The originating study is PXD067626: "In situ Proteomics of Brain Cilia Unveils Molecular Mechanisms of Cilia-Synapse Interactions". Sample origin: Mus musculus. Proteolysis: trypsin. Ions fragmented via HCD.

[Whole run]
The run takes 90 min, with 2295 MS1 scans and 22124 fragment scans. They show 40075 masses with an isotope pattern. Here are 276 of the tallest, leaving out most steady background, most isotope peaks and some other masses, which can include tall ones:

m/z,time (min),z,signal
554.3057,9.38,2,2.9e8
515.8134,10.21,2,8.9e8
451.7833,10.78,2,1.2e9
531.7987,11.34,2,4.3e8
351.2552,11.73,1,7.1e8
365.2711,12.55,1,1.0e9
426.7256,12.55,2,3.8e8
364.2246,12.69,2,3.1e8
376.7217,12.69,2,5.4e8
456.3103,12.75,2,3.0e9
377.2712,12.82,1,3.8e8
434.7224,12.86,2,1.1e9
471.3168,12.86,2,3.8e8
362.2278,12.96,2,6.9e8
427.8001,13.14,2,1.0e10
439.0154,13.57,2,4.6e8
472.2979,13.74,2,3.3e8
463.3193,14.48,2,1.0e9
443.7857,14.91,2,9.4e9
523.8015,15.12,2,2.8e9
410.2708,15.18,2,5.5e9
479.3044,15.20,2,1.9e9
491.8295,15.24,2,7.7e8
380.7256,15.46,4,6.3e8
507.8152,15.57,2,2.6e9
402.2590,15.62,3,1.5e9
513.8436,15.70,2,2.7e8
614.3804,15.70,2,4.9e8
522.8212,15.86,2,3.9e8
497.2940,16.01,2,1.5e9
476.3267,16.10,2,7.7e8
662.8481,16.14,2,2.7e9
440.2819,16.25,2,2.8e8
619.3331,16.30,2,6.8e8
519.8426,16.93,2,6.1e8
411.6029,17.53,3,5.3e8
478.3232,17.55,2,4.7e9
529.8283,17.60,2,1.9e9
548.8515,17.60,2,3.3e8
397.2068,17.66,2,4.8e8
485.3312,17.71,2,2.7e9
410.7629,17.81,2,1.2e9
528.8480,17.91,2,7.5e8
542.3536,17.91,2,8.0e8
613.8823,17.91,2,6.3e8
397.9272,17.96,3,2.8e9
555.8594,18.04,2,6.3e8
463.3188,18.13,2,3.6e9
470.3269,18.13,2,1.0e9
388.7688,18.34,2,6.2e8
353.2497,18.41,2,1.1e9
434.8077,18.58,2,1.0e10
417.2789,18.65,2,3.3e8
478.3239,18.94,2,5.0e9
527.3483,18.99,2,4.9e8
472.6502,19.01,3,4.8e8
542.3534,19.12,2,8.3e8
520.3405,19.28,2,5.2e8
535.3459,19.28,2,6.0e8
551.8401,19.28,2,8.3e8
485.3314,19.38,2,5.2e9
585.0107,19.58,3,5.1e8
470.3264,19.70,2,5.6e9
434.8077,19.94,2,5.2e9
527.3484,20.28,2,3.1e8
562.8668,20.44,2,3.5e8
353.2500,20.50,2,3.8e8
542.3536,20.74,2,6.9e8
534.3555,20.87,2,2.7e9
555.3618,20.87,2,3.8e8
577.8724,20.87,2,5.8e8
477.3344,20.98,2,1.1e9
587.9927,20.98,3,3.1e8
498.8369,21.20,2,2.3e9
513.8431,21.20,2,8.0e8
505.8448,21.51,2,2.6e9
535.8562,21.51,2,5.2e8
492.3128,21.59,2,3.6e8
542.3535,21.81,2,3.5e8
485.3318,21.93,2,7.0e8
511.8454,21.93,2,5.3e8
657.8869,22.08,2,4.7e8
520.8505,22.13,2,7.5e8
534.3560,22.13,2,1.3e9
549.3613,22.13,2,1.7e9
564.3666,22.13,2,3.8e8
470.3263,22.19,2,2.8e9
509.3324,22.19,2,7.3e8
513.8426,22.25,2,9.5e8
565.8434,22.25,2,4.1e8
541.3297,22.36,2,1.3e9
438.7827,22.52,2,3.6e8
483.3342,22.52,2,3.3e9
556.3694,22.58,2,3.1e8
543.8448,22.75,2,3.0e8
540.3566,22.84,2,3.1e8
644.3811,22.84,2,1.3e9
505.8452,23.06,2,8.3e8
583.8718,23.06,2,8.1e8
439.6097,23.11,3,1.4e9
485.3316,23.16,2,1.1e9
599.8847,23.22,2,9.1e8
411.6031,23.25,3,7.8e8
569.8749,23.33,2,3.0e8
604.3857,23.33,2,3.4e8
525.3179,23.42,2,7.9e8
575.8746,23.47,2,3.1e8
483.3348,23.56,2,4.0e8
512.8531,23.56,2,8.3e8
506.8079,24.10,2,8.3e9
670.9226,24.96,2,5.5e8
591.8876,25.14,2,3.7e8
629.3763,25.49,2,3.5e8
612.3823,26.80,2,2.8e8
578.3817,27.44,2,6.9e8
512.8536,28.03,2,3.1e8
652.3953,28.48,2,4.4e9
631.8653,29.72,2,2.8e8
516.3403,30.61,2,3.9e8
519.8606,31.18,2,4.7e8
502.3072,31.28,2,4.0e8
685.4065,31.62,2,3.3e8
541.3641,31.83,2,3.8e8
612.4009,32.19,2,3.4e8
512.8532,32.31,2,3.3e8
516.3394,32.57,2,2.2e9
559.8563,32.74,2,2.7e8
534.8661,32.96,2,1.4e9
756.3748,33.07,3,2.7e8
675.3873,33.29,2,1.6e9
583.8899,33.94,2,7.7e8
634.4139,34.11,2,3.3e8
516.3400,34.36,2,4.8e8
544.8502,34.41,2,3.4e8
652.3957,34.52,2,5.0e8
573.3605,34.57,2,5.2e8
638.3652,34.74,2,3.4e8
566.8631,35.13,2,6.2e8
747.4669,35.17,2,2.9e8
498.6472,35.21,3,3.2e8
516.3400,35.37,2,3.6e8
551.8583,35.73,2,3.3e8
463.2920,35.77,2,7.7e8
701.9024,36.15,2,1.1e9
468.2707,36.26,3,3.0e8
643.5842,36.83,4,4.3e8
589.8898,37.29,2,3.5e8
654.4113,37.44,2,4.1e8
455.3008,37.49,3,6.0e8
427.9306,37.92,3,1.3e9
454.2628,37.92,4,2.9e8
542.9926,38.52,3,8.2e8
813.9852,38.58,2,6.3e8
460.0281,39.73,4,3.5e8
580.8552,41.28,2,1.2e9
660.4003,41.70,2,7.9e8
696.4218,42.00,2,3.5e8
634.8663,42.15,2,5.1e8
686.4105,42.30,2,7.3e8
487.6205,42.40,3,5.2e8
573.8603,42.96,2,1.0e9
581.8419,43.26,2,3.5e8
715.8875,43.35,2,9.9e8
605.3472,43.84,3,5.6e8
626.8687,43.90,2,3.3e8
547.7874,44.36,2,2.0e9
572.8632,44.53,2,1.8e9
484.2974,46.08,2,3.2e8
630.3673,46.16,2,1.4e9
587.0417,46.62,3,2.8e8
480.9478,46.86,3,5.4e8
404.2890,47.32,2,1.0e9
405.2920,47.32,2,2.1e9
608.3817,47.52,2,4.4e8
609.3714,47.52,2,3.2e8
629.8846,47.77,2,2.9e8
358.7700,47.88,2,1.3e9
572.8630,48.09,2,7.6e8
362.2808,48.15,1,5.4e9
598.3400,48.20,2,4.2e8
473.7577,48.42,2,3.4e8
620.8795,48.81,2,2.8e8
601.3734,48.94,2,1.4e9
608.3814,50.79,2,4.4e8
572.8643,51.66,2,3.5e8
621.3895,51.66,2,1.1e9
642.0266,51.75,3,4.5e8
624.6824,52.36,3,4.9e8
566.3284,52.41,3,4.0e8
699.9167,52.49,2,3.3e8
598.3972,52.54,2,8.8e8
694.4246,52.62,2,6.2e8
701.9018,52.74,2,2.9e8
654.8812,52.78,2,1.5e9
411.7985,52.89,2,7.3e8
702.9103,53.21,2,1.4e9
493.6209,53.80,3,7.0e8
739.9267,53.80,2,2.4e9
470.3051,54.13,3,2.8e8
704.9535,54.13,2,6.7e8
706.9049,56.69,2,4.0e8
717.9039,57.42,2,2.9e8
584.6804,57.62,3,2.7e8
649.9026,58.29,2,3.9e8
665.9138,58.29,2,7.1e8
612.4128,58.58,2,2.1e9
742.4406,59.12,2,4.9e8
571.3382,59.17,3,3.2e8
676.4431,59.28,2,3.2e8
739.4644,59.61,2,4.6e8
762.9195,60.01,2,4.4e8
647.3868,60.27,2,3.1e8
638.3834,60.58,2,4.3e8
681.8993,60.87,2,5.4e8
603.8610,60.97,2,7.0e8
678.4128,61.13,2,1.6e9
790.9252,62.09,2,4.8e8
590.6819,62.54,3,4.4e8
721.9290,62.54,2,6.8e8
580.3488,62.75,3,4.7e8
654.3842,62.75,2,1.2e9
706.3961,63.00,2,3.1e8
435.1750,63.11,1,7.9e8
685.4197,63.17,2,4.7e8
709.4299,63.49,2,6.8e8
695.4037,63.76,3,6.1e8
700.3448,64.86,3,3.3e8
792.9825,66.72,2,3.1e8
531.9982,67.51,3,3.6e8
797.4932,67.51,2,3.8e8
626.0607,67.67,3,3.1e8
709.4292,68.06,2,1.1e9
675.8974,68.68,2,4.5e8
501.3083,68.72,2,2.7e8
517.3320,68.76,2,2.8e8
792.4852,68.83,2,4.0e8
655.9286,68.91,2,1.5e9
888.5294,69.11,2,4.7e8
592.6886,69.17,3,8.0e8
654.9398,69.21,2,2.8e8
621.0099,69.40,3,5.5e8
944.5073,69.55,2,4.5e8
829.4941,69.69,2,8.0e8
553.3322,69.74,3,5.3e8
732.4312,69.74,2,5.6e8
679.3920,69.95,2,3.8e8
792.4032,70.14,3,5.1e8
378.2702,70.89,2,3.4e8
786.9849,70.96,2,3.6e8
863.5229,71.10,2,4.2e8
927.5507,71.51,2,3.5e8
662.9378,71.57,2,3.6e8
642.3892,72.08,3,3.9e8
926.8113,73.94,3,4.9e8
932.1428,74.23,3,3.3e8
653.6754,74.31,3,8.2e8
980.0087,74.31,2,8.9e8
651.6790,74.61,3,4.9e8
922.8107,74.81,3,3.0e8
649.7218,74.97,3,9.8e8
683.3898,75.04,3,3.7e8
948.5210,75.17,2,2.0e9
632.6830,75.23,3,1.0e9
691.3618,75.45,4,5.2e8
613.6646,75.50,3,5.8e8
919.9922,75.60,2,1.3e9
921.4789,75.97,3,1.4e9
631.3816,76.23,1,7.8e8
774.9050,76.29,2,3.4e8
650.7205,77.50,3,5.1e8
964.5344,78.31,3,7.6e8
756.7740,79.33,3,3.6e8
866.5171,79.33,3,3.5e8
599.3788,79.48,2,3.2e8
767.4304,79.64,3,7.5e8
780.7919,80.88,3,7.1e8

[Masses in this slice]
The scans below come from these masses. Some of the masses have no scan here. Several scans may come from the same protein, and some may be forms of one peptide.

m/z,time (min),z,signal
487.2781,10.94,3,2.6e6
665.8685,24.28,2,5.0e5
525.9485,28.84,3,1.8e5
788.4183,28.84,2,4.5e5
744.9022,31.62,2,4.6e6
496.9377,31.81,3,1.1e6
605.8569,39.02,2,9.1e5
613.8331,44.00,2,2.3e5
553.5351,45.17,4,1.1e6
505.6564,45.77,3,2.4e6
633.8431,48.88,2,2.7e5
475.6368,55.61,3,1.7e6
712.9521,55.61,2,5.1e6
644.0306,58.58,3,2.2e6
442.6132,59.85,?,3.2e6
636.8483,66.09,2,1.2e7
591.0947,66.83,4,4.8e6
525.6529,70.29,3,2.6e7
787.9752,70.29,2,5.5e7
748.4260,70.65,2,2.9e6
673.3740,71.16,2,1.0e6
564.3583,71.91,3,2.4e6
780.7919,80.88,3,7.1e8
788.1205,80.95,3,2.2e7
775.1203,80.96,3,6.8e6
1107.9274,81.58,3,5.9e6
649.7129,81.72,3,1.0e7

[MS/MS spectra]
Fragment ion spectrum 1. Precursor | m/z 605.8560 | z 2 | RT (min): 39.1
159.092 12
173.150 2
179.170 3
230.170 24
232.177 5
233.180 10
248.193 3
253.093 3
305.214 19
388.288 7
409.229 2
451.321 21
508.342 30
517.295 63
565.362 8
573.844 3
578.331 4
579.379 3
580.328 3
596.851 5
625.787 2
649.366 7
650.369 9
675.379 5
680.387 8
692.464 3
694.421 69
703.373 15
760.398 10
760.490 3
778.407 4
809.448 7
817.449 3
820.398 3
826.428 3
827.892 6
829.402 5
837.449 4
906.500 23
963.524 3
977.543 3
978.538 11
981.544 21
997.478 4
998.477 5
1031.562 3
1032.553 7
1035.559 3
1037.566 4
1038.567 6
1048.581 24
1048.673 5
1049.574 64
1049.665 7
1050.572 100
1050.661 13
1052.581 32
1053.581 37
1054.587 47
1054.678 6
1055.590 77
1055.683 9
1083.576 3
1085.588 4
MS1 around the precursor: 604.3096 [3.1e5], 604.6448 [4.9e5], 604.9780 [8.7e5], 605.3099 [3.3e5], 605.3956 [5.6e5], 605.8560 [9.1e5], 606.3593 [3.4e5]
Peak annotations: no assignments
Match: no peptide assigned

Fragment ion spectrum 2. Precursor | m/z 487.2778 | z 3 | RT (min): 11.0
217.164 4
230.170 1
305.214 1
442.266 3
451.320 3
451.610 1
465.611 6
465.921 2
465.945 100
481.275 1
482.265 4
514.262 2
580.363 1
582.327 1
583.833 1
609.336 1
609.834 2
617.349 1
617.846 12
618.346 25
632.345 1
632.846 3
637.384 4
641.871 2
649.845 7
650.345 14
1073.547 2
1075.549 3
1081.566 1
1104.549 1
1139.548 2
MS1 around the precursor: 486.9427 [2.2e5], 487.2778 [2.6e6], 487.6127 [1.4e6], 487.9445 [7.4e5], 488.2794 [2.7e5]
Peak annotations: 305.214 = cleaved tag, 451.320 = y1, 465.945 = parent-CH4SO 3+, 481.275 = parent-H2O 3+, 580.363 = y2, 637.384 = y3
Match: (tmtpro)-RM(ox)NTGEK(tmtpro)
Probability correct: 90%
Other candidates: n/a
Protein: Syntaxin-binding protein 1 (Stxbp1, O08599)

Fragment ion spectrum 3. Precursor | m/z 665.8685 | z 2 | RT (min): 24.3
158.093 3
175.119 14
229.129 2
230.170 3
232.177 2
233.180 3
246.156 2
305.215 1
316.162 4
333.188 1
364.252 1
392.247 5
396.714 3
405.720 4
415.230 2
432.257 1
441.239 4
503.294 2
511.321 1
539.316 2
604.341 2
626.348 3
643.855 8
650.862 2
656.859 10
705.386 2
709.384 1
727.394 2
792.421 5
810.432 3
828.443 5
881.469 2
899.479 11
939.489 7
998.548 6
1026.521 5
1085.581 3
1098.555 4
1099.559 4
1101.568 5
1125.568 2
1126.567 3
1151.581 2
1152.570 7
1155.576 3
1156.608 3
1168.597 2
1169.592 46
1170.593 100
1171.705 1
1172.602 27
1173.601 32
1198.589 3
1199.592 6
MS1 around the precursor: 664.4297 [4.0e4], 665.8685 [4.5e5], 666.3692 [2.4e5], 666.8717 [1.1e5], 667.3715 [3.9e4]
Peak annotations: 158.093 = y1-NH3, 175.119 = y1, 229.129 = y2-NH3, 246.156 = y2, 305.215 = cleaved tag, 316.162 = y3-NH3, 333.188 = y3, 364.252 = a1, 392.247 = b1, 396.714 = y8 2+, 415.230 = y4-NH3, 432.257 = y4, 503.294 = y5, 511.321 = a2, 539.316 = b2, 604.341 = y6, 626.348 = b3, 656.859 = parent-H2O 2+, 705.386 = y7, 709.384 = b4-H2O, 727.394 = b4, 792.421 = y8, 810.432 = b5-H2O, 828.443 = b5, 881.469 = b6-H2O, 899.479 = b6, 939.489 = y9, 998.548 = b7, 1085.581 = b8, 1156.608 = b9
Match: (tmtpro)-SFSTTAVSAR
Probability correct: 99%
Other candidates: n/a
Protein: Syntaxin-binding protein 1 (Stxbp1, O08599)

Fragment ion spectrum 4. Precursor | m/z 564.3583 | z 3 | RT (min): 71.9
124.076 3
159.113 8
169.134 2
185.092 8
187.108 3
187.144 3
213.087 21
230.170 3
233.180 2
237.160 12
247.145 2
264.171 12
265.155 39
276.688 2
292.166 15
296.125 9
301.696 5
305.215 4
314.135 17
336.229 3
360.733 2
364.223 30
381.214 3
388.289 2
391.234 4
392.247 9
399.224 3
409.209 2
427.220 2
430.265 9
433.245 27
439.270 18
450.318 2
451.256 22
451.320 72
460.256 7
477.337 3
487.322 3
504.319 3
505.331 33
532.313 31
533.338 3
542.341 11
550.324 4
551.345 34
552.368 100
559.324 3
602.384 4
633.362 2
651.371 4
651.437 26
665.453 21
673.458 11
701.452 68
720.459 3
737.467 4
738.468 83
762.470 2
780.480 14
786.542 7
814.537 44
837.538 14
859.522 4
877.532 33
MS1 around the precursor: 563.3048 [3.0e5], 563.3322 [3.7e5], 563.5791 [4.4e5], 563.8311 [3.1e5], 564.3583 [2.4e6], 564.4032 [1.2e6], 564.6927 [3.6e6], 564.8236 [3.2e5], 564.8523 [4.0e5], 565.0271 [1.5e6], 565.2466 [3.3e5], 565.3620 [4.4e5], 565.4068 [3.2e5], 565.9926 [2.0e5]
Peak annotations: 296.125 = internal-PDT-H2O, 305.215 = cleaved tag, 314.135 = internal-PDT, 392.247 = b1, 427.220 = internal-IPDT, 430.265 = y5-H2O 2+, 439.270 = y5 2+, 451.320 = y1, 477.337 = a2, 487.322 = b2-H2O, 505.331 = b2, 602.384 = b3, 665.453 = y3, 673.458 = a4, 701.452 = b4, 762.470 = y4-H2O, 780.480 = y4, 786.542 = a5, 814.537 = b5, 859.522 = y5-H2O, 877.532 = y5
Match: (tmtpro)-SLPVIPDTIK(tmtpro)
Probability correct: 95%
Other candidates: n/a
Protein: E3 ubiquitin-protein ligase HUWE1 (Huwe1, Q7TMY8)

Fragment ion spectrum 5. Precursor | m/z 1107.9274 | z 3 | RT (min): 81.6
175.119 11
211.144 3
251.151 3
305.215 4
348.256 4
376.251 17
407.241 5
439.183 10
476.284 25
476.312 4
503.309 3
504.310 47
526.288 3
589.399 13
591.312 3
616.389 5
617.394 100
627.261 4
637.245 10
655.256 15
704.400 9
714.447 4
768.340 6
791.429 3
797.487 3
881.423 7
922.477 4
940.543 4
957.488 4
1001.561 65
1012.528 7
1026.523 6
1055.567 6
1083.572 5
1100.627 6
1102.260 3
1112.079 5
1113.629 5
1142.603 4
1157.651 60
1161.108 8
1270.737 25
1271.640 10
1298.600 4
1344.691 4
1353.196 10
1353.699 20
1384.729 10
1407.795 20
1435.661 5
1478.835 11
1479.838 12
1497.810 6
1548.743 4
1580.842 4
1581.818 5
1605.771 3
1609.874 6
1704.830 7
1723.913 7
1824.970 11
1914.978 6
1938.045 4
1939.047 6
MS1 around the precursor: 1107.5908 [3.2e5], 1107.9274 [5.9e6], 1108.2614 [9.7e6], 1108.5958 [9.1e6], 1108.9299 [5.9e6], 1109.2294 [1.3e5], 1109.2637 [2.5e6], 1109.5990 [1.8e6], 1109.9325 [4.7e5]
Peak annotations: 175.119 = y1, 211.144 = internal-IP, 251.151 = internal-HL, 305.215 = cleaved tag, 348.256 = a1, 376.251 = b1, 407.241 = internal-HLGV, 439.183 = internal-PPED, 476.284 = y4, 476.312 = a2, 504.310 = b2, 526.288 = internal-PIVTD, 589.399 = a3, 591.312 = y5, 617.394 = b3, 655.256 = internal-PPEDSE, 704.400 = y13 2+, 714.447 = b4, 791.429 = y7, 940.543 = b6, 1001.561 = y9, 1026.523 = b16 2+, 1055.567 = b7, 1100.627 = y10, 1102.260 = parent-NH3 3+, 1142.603 = b8, 1157.651 = y11, 1161.108 = b19 2+, 1270.737 = y12, 1271.640 = b9, 1344.691 = y25-NH3 2+, 1353.196 = y25 2+, 1353.699 = y25 2+ isotope, 1384.729 = b10, 1407.795 = y13, 1478.835 = y14, 1479.838 = y14 isotope, 1497.810 = b11, 1580.842 = b12-H2O, 1609.874 = y15, 1723.913 = y16, 1824.970 = y17, 1914.978 = b15, 1938.045 = y18, 1939.047 = y18 isotope
Match: (tmtpro)-AQIPPEDSEIITNMAHLGVPIVTDSTLR
Probability correct: 99%
Other candidates: n/a
Protein: Syntaxin-binding protein 1 (Stxbp1, O08599)

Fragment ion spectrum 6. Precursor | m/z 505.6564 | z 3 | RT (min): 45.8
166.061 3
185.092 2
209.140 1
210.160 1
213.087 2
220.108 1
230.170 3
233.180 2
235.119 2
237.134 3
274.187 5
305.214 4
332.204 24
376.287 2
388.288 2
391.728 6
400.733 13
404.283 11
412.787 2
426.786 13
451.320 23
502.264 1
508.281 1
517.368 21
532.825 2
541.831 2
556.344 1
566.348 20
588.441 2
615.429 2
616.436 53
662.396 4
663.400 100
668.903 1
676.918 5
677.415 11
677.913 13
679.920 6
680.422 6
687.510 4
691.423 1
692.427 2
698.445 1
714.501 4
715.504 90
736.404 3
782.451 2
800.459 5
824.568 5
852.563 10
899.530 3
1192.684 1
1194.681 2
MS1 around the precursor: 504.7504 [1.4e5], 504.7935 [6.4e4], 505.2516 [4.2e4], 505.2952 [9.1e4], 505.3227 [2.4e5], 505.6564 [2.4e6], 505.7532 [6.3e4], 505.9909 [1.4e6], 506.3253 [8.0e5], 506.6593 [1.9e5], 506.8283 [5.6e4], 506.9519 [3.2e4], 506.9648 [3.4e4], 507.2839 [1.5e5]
Peak annotations: 185.092 = internal-PD-CO, 209.140 = internal-VH-CO, 213.087 = internal-PD, 235.119 = internal-HP, 237.134 = internal-VH, 305.214 = cleaved tag, 332.204 = y3 2+, 376.287 = a1, 391.728 = y4-H2O 2+, 400.733 = y4 2+, 404.283 = b1, 426.786 = b5 2+, 451.320 = y1, 517.368 = b2, 532.825 = b7 2+, 556.344 = y7 2+, 566.348 = y2, 588.441 = a3, 616.436 = b3, 663.400 = y3, 687.510 = a4, 715.504 = b4, 782.451 = y4-H2O, 800.459 = y4, 824.568 = a5, 852.563 = b5, 899.530 = y5
Match: (tmtpro)-VLVVHPDK(tmtpro)
Probability correct: 99%
Other candidates: n/a
Protein: Auxilin (Dnajc6, Q80TZ3) (or a close relative)

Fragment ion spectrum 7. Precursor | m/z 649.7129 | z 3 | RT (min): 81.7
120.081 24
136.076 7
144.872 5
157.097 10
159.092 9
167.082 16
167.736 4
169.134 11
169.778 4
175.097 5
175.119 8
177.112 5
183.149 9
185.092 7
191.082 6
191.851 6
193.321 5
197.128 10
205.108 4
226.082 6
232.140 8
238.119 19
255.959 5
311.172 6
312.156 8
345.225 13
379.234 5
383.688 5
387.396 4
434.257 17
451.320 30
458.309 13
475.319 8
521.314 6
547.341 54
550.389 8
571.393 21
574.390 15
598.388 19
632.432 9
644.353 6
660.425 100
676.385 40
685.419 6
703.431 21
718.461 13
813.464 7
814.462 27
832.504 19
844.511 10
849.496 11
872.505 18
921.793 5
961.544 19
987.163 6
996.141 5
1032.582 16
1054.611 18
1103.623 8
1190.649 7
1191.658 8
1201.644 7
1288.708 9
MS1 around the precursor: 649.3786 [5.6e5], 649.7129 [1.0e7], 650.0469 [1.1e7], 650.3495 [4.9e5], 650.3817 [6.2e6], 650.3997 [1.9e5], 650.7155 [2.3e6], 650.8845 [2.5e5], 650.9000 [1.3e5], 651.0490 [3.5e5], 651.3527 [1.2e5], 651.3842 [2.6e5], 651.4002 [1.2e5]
Peak annotations: 120.081 = imm. F, 157.097 = internal-PS-CO, 167.082 = internal-PS-H2O, 175.119 = y1, 185.092 = internal-PS, 232.140 = y2, 345.225 = y3, 434.257 = b1, 458.309 = y4, 547.341 = b2, 571.393 = y5, 632.432 = a3, 644.353 = y12 2+, 660.425 = b3, 718.461 = y6, 832.504 = y7, 844.511 = b5, 961.544 = y8, 1032.582 = y9, 1103.623 = y10, 1190.649 = y11, 1191.658 = y11 isotope
Match: (tmtpro)-ELLPSAAENFLILGR
Probability correct: 99%
Other candidates: n/a
Protein: IQ calmodulin-binding motif-containing protein 1 (Iqcb1, Q8BP00)

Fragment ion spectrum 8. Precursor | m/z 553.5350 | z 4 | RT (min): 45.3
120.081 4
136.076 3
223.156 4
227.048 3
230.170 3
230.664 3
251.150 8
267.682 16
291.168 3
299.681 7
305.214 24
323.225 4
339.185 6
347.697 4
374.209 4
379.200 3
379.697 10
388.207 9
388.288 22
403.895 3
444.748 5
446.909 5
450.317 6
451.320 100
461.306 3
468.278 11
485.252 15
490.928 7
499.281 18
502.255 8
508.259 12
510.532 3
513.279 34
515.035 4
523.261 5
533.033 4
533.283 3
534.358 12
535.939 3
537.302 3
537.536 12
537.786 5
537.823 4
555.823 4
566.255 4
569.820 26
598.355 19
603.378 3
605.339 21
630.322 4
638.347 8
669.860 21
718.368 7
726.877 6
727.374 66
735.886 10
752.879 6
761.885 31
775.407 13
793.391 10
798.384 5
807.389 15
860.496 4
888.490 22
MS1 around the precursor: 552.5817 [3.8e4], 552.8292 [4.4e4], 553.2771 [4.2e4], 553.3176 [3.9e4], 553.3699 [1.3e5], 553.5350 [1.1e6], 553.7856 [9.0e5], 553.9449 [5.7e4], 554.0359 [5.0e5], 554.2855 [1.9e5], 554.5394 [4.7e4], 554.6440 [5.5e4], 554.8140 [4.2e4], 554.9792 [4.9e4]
Peak annotations: 136.076 = imm. Y, 223.156 = internal-HL-CO, 251.150 = internal-HL, 267.682 = y2-CH4SO 2+, 291.168 = y2-NH3 2+, 299.681 = y2 2+, 305.214 = cleaved tag, 347.697 = y3-CH4SO 2+, 379.200 = b4-H2O 2+, 379.697 = y3 2+, 388.207 = b4 2+, 403.895 = b8 3+, 444.748 = b5 2+, 446.909 = b9 3+, 451.320 = y1, 468.278 = b1, 485.252 = b10 3+, 513.279 = b6 2+, 534.358 = y2-CH4SO, 537.302 = b2, 537.536 = parent-CH4SO 4+, 537.786 = parent-CH4SO 4+ isotope, 569.820 = b7 2+, 598.355 = y2, 605.339 = b8 2+, 638.347 = b3, 669.860 = b9 2+, 718.368 = b10-H2O 2+, 727.374 = b10 2+, 775.407 = b4, 798.384 = b11-H2O 2+, 807.389 = b11 2+, 860.496 = a5, 888.490 = b5
Match: (tmtpro)-YS(-h2o)THLHLAEDC(cam)M(ox)K(tmtpro)
Probability correct: 55%
Other candidates: (tmtpro)-YST(-h2o)HLHLAEDC(cam)M(ox)K(tmtpro) - 35%
The fragments leave the site open.
Protein: Syntaxin-binding protein 1 (Stxbp1, O08599)

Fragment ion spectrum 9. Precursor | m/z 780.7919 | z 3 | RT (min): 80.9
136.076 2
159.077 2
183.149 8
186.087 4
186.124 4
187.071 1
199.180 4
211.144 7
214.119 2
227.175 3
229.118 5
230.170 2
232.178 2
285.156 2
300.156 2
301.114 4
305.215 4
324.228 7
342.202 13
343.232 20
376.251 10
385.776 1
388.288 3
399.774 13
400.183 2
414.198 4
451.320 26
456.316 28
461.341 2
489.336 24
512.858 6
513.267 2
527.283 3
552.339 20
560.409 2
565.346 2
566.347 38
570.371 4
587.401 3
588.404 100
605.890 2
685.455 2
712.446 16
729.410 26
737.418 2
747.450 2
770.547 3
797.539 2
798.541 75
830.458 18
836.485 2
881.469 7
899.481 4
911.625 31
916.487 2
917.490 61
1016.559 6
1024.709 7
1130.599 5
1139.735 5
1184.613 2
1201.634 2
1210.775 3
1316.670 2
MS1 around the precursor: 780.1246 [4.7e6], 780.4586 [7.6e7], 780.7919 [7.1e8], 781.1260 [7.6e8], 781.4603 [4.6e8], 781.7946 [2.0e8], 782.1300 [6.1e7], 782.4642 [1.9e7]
Peak annotations: 136.076 = imm. Y, 159.077 = internal-DA-CO, 183.149 = internal-PI-CO, 186.087 = internal-AN, 186.124 = internal-NV-CO, 187.071 = internal-DA, 199.180 = internal-IL-CO, 211.144 = internal-PI, 214.119 = internal-NV, 227.175 = internal-IL, 229.118 = internal-LD, 285.156 = internal-ANV, 300.156 = internal-LDA, 301.114 = internal-DAN, 305.215 = cleaved tag, 324.228 = internal-PIL, 342.202 = internal-LLD, 376.251 = b1, 400.183 = internal-DANV, 414.198 = internal-LDAN, 451.320 = y1, 461.341 = a2, 489.336 = b2, 552.339 = internal-PILLD, 560.409 = a3, 566.347 = y2, 588.404 = b3, 685.455 = b4, 729.410 = y3, 770.547 = a5, 798.541 = b5, 830.458 = y4, 899.481 = y5-H2O, 911.625 = b6, 917.490 = y5, 1016.559 = y6, 1024.709 = b7, 1130.599 = y7, 1139.735 = b8, 1184.613 = y8-NH3, 1201.634 = y8, 1210.775 = b9, 1316.670 = y9
Match: (tmtpro)-AIVPILLDANVSTYDK(tmtpro)
Probability correct: 99%
Other candidates: n/a
Protein: Syntaxin-binding protein 1 (Stxbp1, O08599)

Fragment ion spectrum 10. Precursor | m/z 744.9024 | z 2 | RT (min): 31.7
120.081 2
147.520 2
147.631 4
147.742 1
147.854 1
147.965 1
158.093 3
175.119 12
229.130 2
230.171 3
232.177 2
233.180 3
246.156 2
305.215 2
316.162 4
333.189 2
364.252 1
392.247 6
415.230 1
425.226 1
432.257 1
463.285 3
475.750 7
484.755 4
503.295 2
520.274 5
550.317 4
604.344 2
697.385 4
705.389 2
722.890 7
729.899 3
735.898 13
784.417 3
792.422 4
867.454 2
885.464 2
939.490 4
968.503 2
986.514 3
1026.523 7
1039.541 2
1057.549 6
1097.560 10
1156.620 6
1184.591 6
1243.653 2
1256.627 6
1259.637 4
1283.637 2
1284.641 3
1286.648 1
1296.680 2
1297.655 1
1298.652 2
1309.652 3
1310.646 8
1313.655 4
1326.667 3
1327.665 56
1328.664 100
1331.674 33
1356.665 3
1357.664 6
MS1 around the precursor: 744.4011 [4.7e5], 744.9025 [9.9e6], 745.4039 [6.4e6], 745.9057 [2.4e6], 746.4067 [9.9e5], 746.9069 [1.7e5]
Relative to scan 3, this peptide measures about 158.07 Da heavier. Shared peaks include scan 3's y2, y3, y4, y5, y6, y7, y8 and y9. Moved by the same mass: scan 3's b2 to 697.385 (b4 here), b3 to 784.417 (b5 here), b4 to 885.464 (b6 here), b5 to 986.514 (b7 here), b6 to 1057.549 (b8 here).
Peak annotations: 120.081 = imm. F, 158.093 = y1-NH3, 175.119 = y1, 229.130 = y2-NH3, 246.156 = y2, 305.215 = cleaved tag, 316.162 = y3-NH3, 333.189 = y3, 364.252 = a1, 392.247 = b1, 415.230 = y4-NH3, 432.257 = y4, 463.285 = b2, 503.295 = y5, 550.317 = b3, 604.344 = y6, 697.385 = b4, 705.389 = y7, 735.898 = parent-H2O 2+, 784.417 = b5, 792.422 = y8, 867.454 = b6-H2O, 885.464 = b6, 939.490 = y9, 968.503 = b7-H2O, 986.514 = b7, 1026.523 = y10, 1039.541 = b8-H2O, 1057.549 = b8, 1097.560 = y11, 1156.620 = b9, 1243.653 = b10, 1296.680 = b11-H2O
Match: (tmtpro)-SASFSTTAVSAR
Probability correct: 99%
Other candidates: n/a
Protein: Syntaxin-binding protein 1 (Stxbp1, O08599)

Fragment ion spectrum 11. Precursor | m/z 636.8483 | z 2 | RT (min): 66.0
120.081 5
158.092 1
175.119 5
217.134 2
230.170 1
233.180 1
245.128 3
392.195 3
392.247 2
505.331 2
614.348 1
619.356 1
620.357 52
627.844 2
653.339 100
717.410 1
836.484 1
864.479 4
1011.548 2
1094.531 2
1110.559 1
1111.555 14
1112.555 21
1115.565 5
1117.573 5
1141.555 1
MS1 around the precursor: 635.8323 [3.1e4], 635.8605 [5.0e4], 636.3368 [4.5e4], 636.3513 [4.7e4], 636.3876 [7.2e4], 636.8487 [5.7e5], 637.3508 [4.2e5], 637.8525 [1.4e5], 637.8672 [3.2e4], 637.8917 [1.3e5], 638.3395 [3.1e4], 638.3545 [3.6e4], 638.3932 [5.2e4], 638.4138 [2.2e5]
Peak annotations: 120.081 = imm. F, 158.092 = y1-NH3, 175.119 = y1, 217.134 = internal-PF-CO, 245.128 = internal-PF, 392.195 = y3-NH3, 392.247 = b1, 505.331 = b2, 620.357 = b3, 627.844 = parent-H2O 2+, 653.339 = y5, 717.410 = b4, 836.484 = a5, 864.479 = b5, 1011.548 = b6
Match: (tmtpro)-SLDPFFSR
Probability correct: 99%
Other candidates: n/a
Protein: E3 ubiquitin-protein ligase HUWE1 (Huwe1, Q7TMY8)

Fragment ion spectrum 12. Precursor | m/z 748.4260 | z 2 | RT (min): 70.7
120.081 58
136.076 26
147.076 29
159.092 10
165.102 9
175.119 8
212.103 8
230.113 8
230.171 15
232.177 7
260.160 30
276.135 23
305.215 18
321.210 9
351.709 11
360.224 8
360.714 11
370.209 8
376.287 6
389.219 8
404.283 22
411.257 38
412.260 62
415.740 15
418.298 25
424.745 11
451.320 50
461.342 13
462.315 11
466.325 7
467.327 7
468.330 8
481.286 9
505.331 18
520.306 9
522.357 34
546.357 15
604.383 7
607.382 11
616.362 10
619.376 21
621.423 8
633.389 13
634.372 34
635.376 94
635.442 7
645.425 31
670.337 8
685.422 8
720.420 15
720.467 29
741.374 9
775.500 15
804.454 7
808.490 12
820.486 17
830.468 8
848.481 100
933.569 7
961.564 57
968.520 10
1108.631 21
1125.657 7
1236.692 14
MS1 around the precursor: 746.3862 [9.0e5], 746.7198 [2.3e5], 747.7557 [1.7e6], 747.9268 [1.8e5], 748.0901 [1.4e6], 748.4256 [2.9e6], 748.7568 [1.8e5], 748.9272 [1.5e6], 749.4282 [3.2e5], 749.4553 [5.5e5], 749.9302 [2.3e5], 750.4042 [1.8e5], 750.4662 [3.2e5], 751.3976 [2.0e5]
Peak annotations: 120.081 = imm. F, 147.076 = y1, 260.160 = y2, 305.215 = cleaved tag, 370.209 = y3-H2O, 376.287 = a1, 389.219 = internal-QIF, 404.283 = b1, 505.331 = b2, 619.376 = b3, 720.420 = b4, 820.486 = a5, 830.468 = b5-H2O, 848.481 = b5, 933.569 = a6, 961.564 = b6, 1108.631 = b7, 1236.692 = b8
Match: (tmtpro)-VTNTQIFQLQ
Probability correct: 99%
Other candidates: n/a
Protein: Auxilin (Dnajc6, Q80TZ3)

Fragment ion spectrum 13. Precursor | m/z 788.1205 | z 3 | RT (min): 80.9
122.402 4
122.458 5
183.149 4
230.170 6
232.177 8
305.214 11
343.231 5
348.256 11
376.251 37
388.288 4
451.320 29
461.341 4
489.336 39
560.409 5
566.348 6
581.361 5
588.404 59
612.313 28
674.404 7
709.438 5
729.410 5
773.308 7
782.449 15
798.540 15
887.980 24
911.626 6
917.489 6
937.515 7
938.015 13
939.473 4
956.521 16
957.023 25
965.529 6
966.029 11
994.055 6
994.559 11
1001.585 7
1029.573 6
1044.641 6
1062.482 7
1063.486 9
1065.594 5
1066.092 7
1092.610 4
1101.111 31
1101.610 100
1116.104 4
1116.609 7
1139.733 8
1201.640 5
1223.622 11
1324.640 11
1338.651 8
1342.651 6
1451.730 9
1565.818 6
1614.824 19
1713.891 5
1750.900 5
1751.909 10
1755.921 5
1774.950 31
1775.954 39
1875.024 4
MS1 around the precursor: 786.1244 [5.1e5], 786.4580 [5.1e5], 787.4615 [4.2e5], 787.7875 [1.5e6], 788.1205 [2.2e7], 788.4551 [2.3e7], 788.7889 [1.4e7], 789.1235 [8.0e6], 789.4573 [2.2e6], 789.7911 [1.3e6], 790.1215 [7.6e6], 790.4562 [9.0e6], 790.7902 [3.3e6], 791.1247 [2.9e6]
Peak annotations: no assignments
Match: no confident match

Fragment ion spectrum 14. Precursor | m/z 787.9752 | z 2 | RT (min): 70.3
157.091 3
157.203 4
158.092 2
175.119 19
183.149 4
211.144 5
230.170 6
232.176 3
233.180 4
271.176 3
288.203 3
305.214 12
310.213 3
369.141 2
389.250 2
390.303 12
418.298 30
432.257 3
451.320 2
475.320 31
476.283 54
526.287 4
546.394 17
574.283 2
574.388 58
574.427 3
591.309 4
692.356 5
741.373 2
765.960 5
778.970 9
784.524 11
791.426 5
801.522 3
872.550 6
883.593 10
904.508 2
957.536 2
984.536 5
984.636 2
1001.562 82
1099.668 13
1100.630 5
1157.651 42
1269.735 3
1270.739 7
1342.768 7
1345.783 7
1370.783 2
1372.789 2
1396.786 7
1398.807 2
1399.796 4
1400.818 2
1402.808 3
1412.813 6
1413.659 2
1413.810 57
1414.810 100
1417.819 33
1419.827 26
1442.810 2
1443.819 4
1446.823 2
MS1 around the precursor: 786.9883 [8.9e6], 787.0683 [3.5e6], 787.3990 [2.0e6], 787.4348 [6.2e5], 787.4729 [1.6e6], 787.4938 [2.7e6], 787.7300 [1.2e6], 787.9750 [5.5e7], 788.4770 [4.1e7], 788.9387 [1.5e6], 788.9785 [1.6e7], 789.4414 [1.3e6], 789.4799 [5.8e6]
Against scan 5, this peptide measures about 1746.82 Da lighter. Shared peaks include scan 5's y1, y4, y5, y7, y9, y10 and y11.
Peak annotations: 158.092 = y1-NH3, 175.119 = y1, 183.149 = internal-PI-CO, 211.144 = internal-PI, 271.176 = y2-NH3, 288.203 = y2, 305.214 = cleaved tag, 310.213 = internal-VPI, 389.250 = y3, 390.303 = a1, 418.298 = b1, 475.320 = b2, 476.283 = y4, 526.287 = internal-PIVTD, 546.394 = a3, 574.283 = y5-NH3, 574.388 = b3, 591.309 = y5, 692.356 = y6, 778.970 = parent-H2O 2+, 784.524 = b5, 791.426 = y7, 883.593 = b6, 904.508 = y8, 984.536 = y9-NH3, 984.636 = b7, 1001.562 = y9, 1099.668 = b8, 1100.630 = y10, 1157.651 = y11, 1269.735 = b10-H2O
Match: (tmtpro)-LGVPIVTDSTLR
Probability correct: 99%
Other candidates: n/a
Protein: Syntaxin-binding protein 1 (Stxbp1, O08599)

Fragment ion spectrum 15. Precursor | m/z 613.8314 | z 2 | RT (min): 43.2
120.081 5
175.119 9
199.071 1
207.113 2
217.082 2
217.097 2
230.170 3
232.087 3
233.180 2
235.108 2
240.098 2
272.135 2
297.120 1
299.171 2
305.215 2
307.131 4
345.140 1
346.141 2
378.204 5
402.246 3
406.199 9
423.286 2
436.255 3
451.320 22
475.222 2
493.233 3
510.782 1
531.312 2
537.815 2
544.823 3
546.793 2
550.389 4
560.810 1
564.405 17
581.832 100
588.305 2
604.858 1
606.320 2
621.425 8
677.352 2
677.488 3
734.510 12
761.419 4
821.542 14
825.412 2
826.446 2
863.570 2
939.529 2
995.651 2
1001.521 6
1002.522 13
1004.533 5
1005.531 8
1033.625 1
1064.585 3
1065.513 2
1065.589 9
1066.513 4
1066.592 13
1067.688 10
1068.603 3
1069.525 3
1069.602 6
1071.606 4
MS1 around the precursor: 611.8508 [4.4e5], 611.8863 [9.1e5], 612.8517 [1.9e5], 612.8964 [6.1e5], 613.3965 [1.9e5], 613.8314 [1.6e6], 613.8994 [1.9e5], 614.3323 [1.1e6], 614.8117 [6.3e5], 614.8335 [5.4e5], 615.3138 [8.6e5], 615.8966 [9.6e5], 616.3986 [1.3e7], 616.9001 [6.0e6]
Peak annotations: 175.119 = y1, 272.135 = y2-NH3, 305.215 = cleaved tag, 402.246 = y3, 436.255 = b1, 581.832 = parent-CH4SO 2+, 761.419 = b4-CH4SO, 825.412 = b4
Match: (tmtpro)-MM(ox)LELNR
Probability correct: 80%
Other candidates: (tmtpro)-M(ox)MLELNR - 5%
The fragments leave the site open.
Protein: IQ calmodulin-binding motif-containing protein 1 (Iqcb1, Q8BP00)

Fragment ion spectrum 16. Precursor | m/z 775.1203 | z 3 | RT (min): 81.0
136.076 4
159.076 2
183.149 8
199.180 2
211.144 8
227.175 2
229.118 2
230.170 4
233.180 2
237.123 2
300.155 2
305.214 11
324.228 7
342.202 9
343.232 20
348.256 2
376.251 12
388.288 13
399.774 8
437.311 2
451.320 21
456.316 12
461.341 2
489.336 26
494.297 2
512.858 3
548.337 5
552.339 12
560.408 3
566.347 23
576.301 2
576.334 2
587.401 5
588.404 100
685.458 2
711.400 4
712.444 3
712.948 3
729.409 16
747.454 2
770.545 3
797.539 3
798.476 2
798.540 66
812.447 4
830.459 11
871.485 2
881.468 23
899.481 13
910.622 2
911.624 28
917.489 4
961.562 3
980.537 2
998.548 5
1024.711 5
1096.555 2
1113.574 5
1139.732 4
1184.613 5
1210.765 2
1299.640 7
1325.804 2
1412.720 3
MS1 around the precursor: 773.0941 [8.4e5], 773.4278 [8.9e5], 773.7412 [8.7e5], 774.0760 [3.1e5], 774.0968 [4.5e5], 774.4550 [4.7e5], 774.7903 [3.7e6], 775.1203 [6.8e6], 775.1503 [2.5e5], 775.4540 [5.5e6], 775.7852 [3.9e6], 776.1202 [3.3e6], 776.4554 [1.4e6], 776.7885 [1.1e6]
Compared with scan 9, this peptide measures about 17.01 Da lighter. Recurring here: that scan's b7, b8, b9, y1, y2, y3, y4 and y5. Shifted by that mass: scan 9's y7 to 1113.574, y8 to 1184.613, y9 to 1299.640.
Peak annotations: 136.076 = imm. Y, 183.149 = internal-PI-CO, 199.180 = internal-IL-CO, 211.144 = internal-PI, 227.175 = internal-IL, 229.118 = internal-LD, 300.155 = internal-LDA, 305.214 = cleaved tag, 324.228 = internal-PIL, 342.202 = internal-LLD, 348.256 = a1, 376.251 = b1, 437.311 = internal-PILL, 451.320 = y1, 461.341 = a2, 489.336 = b2, 548.337 = y2-H2O, 552.339 = internal-PILLD, 560.408 = a3, 566.347 = y2, 588.404 = b3, 685.458 = b4, 711.400 = y3-H2O, 729.409 = y3, 770.545 = a5, 798.540 = b5, 812.447 = y4-H2O, 830.459 = y4, 899.481 = y5-H2O, 911.624 = b6, 917.489 = y5, 998.548 = y6-H2O, 1024.711 = b7, 1096.555 = y7-NH3, 1113.574 = y7, 1139.732 = b8, 1184.613 = y8, 1210.765 = b9, 1299.640 = y9, 1412.720 = y10
Match: (tmtpro)-AIVPILLDAN(-nh3)VSTYDK(tmtpro)
Probability correct: 75%
Other candidates: other - 25%
Protein: Syntaxin-binding protein 1 (Stxbp1, O08599), if the peptide is right

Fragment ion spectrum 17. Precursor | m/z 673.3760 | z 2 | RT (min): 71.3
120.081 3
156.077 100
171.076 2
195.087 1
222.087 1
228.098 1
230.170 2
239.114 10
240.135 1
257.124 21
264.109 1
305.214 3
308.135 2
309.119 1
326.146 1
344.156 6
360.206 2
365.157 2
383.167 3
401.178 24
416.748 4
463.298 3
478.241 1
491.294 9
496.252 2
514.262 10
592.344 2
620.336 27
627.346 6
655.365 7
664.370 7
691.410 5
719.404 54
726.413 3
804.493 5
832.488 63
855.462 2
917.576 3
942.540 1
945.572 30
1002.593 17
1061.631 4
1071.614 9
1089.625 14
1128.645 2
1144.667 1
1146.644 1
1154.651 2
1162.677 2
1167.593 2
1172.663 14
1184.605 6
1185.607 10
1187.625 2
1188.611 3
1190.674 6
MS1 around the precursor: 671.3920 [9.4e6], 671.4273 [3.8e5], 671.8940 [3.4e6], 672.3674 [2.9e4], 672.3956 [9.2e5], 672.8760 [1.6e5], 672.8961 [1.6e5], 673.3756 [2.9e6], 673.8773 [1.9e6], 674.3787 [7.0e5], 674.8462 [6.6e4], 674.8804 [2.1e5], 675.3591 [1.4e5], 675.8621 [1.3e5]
Peak annotations: 156.077 = y1, 239.114 = y2-H2O, 257.124 = y2, 305.214 = cleaved tag, 326.146 = y3-H2O, 344.156 = y3, 383.167 = y4-H2O, 401.178 = y4, 463.298 = a1, 491.294 = b1, 496.252 = y5-H2O, 514.262 = y5, 592.344 = a2, 620.336 = b2, 627.346 = y6, 664.370 = parent-H2O 2+, 691.410 = a3, 719.404 = b3, 726.413 = y7, 804.493 = a4, 832.488 = b4, 855.462 = y8, 917.576 = a5, 945.572 = b5, 1002.593 = b6, 1061.631 = a7, 1071.614 = b7-H2O, 1089.625 = b7, 1162.677 = a8, 1172.663 = b8-H2O, 1190.674 = b8
Match: (tmtpro)-WEVLIGSTH
Probability correct: 99%
Other candidates: n/a
Protein: Syntaxin-binding protein 1 (Stxbp1, O08599)

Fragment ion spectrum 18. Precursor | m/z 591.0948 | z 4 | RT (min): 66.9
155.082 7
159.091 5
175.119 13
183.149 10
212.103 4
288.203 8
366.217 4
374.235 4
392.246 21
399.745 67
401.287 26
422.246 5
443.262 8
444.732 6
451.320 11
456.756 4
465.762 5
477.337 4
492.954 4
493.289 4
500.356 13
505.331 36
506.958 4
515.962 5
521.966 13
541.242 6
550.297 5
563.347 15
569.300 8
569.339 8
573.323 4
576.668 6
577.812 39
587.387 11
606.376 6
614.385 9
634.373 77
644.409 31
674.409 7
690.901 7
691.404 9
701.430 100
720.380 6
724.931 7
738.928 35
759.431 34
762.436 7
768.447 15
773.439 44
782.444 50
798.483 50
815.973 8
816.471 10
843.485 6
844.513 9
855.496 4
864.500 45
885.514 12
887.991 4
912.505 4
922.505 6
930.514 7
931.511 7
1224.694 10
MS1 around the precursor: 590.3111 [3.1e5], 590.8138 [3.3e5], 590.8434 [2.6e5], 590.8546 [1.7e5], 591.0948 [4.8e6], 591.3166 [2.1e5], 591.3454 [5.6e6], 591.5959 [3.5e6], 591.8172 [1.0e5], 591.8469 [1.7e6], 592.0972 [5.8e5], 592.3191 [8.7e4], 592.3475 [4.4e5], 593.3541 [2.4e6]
Peak annotations: 155.082 = internal-PG, 175.119 = y1, 212.103 = internal-PGG, 288.203 = y2, 392.246 = b1, 399.745 = y8 2+, 401.287 = y3, 443.262 = y9 2+, 477.337 = a2, 492.954 = b10 3+, 493.289 = b10 3+ isotope, 500.356 = y4, 505.331 = b2, 521.966 = b11 3+, 569.339 = b7 2+, 573.323 = b13 3+, 576.668 = y16 3+, 587.387 = y5, 606.376 = a3, 634.373 = b3, 644.409 = y6, 674.409 = b9 2+, 690.901 = y13 2+, 691.404 = y13 2+ isotope, 701.430 = y7, 738.928 = b10 2+, 759.431 = y14 2+, 773.439 = b11-H2O 2+, 782.444 = b11 2+, 798.483 = y8, 815.973 = y15 2+, 816.471 = y15 2+ isotope, 844.513 = b5, 855.496 = y16-H2O 2+, 864.500 = y16 2+, 885.514 = y9, 887.991 = b14 2+, 922.505 = b15-H2O 2+, 931.511 = b15 2+, 1224.694 = y12
Match: (tmtpro)-SLEPLHRPIESPGGSVLLR
Probability correct: 99%
Other candidates: n/a
Protein: E3 ubiquitin-protein ligase HUWE1 (Huwe1, Q7TMY8)

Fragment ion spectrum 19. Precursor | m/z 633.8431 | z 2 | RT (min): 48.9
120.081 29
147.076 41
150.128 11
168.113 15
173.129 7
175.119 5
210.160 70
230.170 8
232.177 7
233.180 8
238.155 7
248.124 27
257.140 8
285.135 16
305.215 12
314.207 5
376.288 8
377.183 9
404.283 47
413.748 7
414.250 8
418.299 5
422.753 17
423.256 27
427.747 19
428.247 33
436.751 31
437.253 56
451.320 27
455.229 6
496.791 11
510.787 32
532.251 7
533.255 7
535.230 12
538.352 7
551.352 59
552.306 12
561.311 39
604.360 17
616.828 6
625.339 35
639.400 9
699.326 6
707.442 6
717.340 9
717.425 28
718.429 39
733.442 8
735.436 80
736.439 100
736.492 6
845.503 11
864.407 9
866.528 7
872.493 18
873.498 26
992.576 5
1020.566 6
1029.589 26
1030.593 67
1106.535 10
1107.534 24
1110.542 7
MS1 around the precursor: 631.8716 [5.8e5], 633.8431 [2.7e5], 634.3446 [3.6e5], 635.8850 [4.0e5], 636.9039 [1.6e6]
Peak annotations: 120.081 = imm. F, 147.076 = y1, 248.124 = y2, 305.215 = cleaved tag, 376.288 = a1, 377.183 = y3-H2O, 404.283 = b1, 427.747 = b5-H2O 2+, 436.751 = b5 2+, 532.251 = y4, 551.352 = b2, 707.442 = a4, 717.425 = b4-H2O, 735.436 = b4, 872.493 = b5
Match: (tmtpro)-VFPSHFTQ
Probability correct: 99%
Other candidates: n/a
Protein: E3 ubiquitin-protein ligase HUWE1 (Huwe1, Q7TMY8)

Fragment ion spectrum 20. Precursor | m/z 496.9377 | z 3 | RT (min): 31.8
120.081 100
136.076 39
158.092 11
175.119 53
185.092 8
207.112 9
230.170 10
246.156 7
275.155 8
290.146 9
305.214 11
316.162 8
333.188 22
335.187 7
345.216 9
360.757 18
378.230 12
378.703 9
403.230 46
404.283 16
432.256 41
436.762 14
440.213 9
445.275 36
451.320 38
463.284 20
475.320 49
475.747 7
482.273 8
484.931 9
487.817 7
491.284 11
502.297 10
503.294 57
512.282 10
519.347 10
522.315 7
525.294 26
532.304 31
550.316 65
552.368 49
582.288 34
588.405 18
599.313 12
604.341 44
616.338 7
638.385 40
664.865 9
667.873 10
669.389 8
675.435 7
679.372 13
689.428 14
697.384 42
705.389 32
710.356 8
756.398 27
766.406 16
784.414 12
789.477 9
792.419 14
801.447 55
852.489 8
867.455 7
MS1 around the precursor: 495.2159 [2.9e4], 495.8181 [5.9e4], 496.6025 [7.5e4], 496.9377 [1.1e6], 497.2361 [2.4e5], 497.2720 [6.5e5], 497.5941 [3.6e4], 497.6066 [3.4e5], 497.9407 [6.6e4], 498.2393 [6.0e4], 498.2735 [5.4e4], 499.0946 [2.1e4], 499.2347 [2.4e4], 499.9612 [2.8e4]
Same neutral mass as scan 10, at another charge and at about the same time. Shared peaks include that scan's y1, y2, y3, y4, y5, y6, y7 and y8.
Peak annotations: 120.081 = imm. F, 158.092 = y1-NH3, 175.119 = y1, 246.156 = y2, 305.214 = cleaved tag, 316.162 = y3-NH3, 333.188 = y3, 432.256 = y4, 445.275 = b2-H2O, 463.284 = b2, 503.294 = y5, 532.304 = b3-H2O, 550.316 = b3, 604.341 = y6, 669.389 = a4, 679.372 = b4-H2O, 697.384 = b4, 705.389 = y7, 766.406 = b5-H2O, 784.414 = b5, 792.419 = y8, 867.455 = b6-H2O
Match: (tmtpro)-SASFSTTAVSAR
Probability correct: 99%
Other candidates: n/a
Protein: Syntaxin-binding protein 1 (Stxbp1, O08599)

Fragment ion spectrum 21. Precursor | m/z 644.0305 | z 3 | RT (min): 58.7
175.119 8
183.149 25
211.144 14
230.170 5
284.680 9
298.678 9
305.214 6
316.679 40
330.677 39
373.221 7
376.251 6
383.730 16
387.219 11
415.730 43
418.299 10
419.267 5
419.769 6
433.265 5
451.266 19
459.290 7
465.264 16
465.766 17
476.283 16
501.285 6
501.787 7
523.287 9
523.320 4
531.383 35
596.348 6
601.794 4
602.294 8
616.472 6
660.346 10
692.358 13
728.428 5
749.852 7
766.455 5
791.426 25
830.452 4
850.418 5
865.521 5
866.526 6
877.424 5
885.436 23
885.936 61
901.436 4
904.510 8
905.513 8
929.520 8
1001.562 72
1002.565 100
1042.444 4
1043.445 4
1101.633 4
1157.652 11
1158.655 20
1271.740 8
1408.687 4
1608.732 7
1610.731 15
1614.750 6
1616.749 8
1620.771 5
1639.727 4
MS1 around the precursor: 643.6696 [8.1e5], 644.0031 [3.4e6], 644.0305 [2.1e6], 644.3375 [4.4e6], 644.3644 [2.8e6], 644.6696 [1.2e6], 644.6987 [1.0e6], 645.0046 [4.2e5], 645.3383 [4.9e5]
Compared with scan 14, this peptide measures about 355.13 Da heavier. Recurring here: scan 14's y1, y4, y6, y7, y8, y9 and y11. Moved by the same mass: scan 14's b2 to 830.452 (b5 here), b3 to 929.520 (b6 here).
Peak annotations: 175.119 = y1, 305.214 = cleaved tag, 330.677 = b3 2+, 387.219 = b4 2+, 415.730 = b5 2+, 459.290 = b2-CH4SO, 465.264 = b6 2+, 465.766 = b6 2+ isotope, 476.283 = y4, 501.285 = y9 2+, 523.287 = b2, 596.348 = b3-CH4SO, 660.346 = b3, 692.358 = y6, 766.455 = b5-CH4SO, 791.426 = y7, 830.452 = b5, 865.521 = b6-CH4SO, 866.526 = b6-CH4SO isotope, 904.510 = y8, 905.513 = y8 isotope, 929.520 = b6, 1001.562 = y9, 1157.652 = y11
Match: (tmtpro)-M(ox)AHLGVPIVTDSTLR
Probability correct: 99%
Other candidates: n/a
Protein: Syntaxin-binding protein 1 (Stxbp1, O08599)

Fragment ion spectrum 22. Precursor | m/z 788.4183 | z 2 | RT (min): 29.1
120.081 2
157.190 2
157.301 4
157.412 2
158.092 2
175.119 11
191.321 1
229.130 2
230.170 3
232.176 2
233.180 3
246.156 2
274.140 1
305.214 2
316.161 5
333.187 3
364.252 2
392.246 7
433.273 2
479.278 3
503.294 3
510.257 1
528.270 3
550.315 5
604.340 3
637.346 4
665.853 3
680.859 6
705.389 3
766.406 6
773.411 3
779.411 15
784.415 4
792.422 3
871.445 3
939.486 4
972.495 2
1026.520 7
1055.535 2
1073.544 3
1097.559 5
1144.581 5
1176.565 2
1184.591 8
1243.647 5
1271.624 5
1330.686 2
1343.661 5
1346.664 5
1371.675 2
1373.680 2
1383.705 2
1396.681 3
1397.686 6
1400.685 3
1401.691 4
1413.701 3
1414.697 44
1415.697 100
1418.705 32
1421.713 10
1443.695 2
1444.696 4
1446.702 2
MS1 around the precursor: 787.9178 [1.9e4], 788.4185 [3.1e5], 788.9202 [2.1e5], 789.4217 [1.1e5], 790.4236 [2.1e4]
Compared with scan 20, this peptide measures about 87.03 Da heavier. Shared peaks include scan 20's y1, y2, y3, y5, y6, y7 and y8. Moved by the same mass: scan 20's b2 to 550.315 (b3 here), b3 to 637.346 (b4 here), b4 to 784.415 (b5 here), b5 to 871.445 (b6 here).
Peak annotations: 120.081 = imm. F, 158.092 = y1-NH3, 175.119 = y1, 229.130 = y2-NH3, 246.156 = y2, 274.140 = internal-TTA, 305.214 = cleaved tag, 316.161 = y3-NH3, 333.187 = y3, 364.252 = a1, 392.246 = b1, 479.278 = b2, 503.294 = y5, 550.315 = b3, 604.340 = y6, 637.346 = b4, 705.389 = y7, 766.406 = b5-H2O, 779.411 = parent-H2O 2+, 784.415 = b5, 792.422 = y8, 871.445 = b6, 939.486 = y9, 972.495 = b7, 1026.520 = y10, 1055.535 = b8-H2O, 1073.544 = b8, 1097.559 = y11, 1144.581 = b9, 1184.591 = y12, 1243.647 = b10, 1330.686 = b11, 1383.705 = b12-H2O
Match: (tmtpro)-SSASFSTTAVSAR
Probability correct: 99%
Other candidates: n/a
Protein: Syntaxin-binding protein 1 (Stxbp1, O08599)

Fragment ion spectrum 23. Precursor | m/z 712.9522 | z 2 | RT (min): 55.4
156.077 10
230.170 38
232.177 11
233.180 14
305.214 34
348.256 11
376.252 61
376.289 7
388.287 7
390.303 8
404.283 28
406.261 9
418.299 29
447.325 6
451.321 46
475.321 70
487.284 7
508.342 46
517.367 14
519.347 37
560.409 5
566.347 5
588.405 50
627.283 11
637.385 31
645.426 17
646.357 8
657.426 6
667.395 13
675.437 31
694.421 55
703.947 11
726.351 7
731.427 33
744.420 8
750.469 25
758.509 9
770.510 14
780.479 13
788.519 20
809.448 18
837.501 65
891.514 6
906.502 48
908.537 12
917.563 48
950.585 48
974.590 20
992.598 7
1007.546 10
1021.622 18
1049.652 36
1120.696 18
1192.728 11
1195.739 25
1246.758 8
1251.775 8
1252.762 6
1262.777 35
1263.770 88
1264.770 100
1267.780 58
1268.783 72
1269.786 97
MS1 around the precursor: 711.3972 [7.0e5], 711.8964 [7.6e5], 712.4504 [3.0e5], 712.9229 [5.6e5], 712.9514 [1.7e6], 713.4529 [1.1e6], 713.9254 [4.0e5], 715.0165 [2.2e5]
Peak annotations: 305.214 = cleaved tag, 376.289 = a1, 404.283 = b1, 451.321 = y1, 517.367 = b2, 566.347 = y2, 645.426 = b3, 667.395 = y3, 703.947 = parent-H2O 2+, 758.509 = b4, 780.479 = y4, 891.514 = y5-NH3, 908.537 = y5, 974.590 = b6, 1021.622 = y6
Match: (tmtpro)-VLQITDK(tmtpro)
Probability correct: 90%
Other candidates: n/a
Protein: E3 ubiquitin-protein ligase HUWE1 (Huwe1, Q7TMY8) (or a close relative)

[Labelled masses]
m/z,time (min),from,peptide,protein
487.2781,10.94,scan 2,(tmtpro)-RM(ox)NTGEK(tmtpro),Stxbp1
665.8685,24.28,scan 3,(tmtpro)-SFSTTAVSAR,Stxbp1
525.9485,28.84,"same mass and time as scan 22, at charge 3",(tmtpro)-SSASFSTTAVSAR,Stxbp1
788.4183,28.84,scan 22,(tmtpro)-SSASFSTTAVSAR,Stxbp1
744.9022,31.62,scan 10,(tmtpro)-SASFSTTAVSAR,Stxbp1
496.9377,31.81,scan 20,(tmtpro)-SASFSTTAVSAR,Stxbp1
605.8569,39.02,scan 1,unknown,-
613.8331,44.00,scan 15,(tmtpro)-MM(ox)LELNR (site uncertain),Iqcb1
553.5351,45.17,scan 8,(tmtpro)-YS(-h2o)THLHLAEDC(cam)M(ox)K(tmtpro) (site uncertain),Stxbp1
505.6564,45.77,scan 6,(tmtpro)-VLVVHPDK(tmtpro),Dnajc6 (or a close relative)
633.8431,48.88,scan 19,(tmtpro)-VFPSHFTQ,Huwe1
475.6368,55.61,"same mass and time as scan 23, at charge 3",(tmtpro)-VLQITDK(tmtpro),Huwe1 (or a close relative)
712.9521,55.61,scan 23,(tmtpro)-VLQITDK(tmtpro),Huwe1 (or a close relative)
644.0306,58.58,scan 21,(tmtpro)-M(ox)AHLGVPIVTDSTLR,Stxbp1
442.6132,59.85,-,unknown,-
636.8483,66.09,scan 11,(tmtpro)-SLDPFFSR,Huwe1
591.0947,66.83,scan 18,(tmtpro)-SLEPLHRPIESPGGSVLLR,Huwe1
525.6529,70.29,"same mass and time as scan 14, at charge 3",(tmtpro)-LGVPIVTDSTLR,Stxbp1
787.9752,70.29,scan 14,(tmtpro)-LGVPIVTDSTLR,Stxbp1
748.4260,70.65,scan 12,(tmtpro)-VTNTQIFQLQ,Dnajc6
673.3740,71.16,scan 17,(tmtpro)-WEVLIGSTH,Stxbp1
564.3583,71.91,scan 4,(tmtpro)-SLPVIPDTIK(tmtpro),Huwe1
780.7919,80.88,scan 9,(tmtpro)-AIVPILLDANVSTYDK(tmtpro),Stxbp1
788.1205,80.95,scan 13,unknown,-
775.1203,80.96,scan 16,(tmtpro)-AIVPILLDAN(-nh3)VSTYDK(tmtpro) (uncertain),"Stxbp1, if the peptide is right"
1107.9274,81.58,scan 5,(tmtpro)-AQIPPEDSEIITNMAHLGVPIVTDSTLR,Stxbp1
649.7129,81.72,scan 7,(tmtpro)-ELLPSAAENFLILGR,Iqcb1

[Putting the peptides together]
- Scans 2, 3, 5, 8, 9, 10, 14, 17, 20, 21 and 22: 10 peptides of Syntaxin-binding protein 1 (Stxbp1, O08599). These scans cover residues 315-321, 344-356, 389-404, 430-457, 506-518 and 563-571 of its 594 residues. Scan 16 may belong here too.
- Scans 4, 11, 18, 19 and 23: 5 peptides of E3 ubiquitin-protein ligase HUWE1 (Huwe1, Q7TMY8). These scans cover residues 312-318, 854-872, 1934-1943, 3346-3353 and 3933-3940 of its 4377 residues. 1 of the peptides could also come from a close relative.
- Scans 6 and 12: 2 peptides of Auxilin (Dnajc6, Q80TZ3). These scans cover residues 340-349 and 898-905 of its 938 residues. 1 of the peptides could also come from a close relative.
- Scans 7 and 15: 2 peptides of IQ calmodulin-binding motif-containing protein 1 (Iqcb1, Q8BP00). These scans cover residues 106-120 and 335-341 of its 598 residues.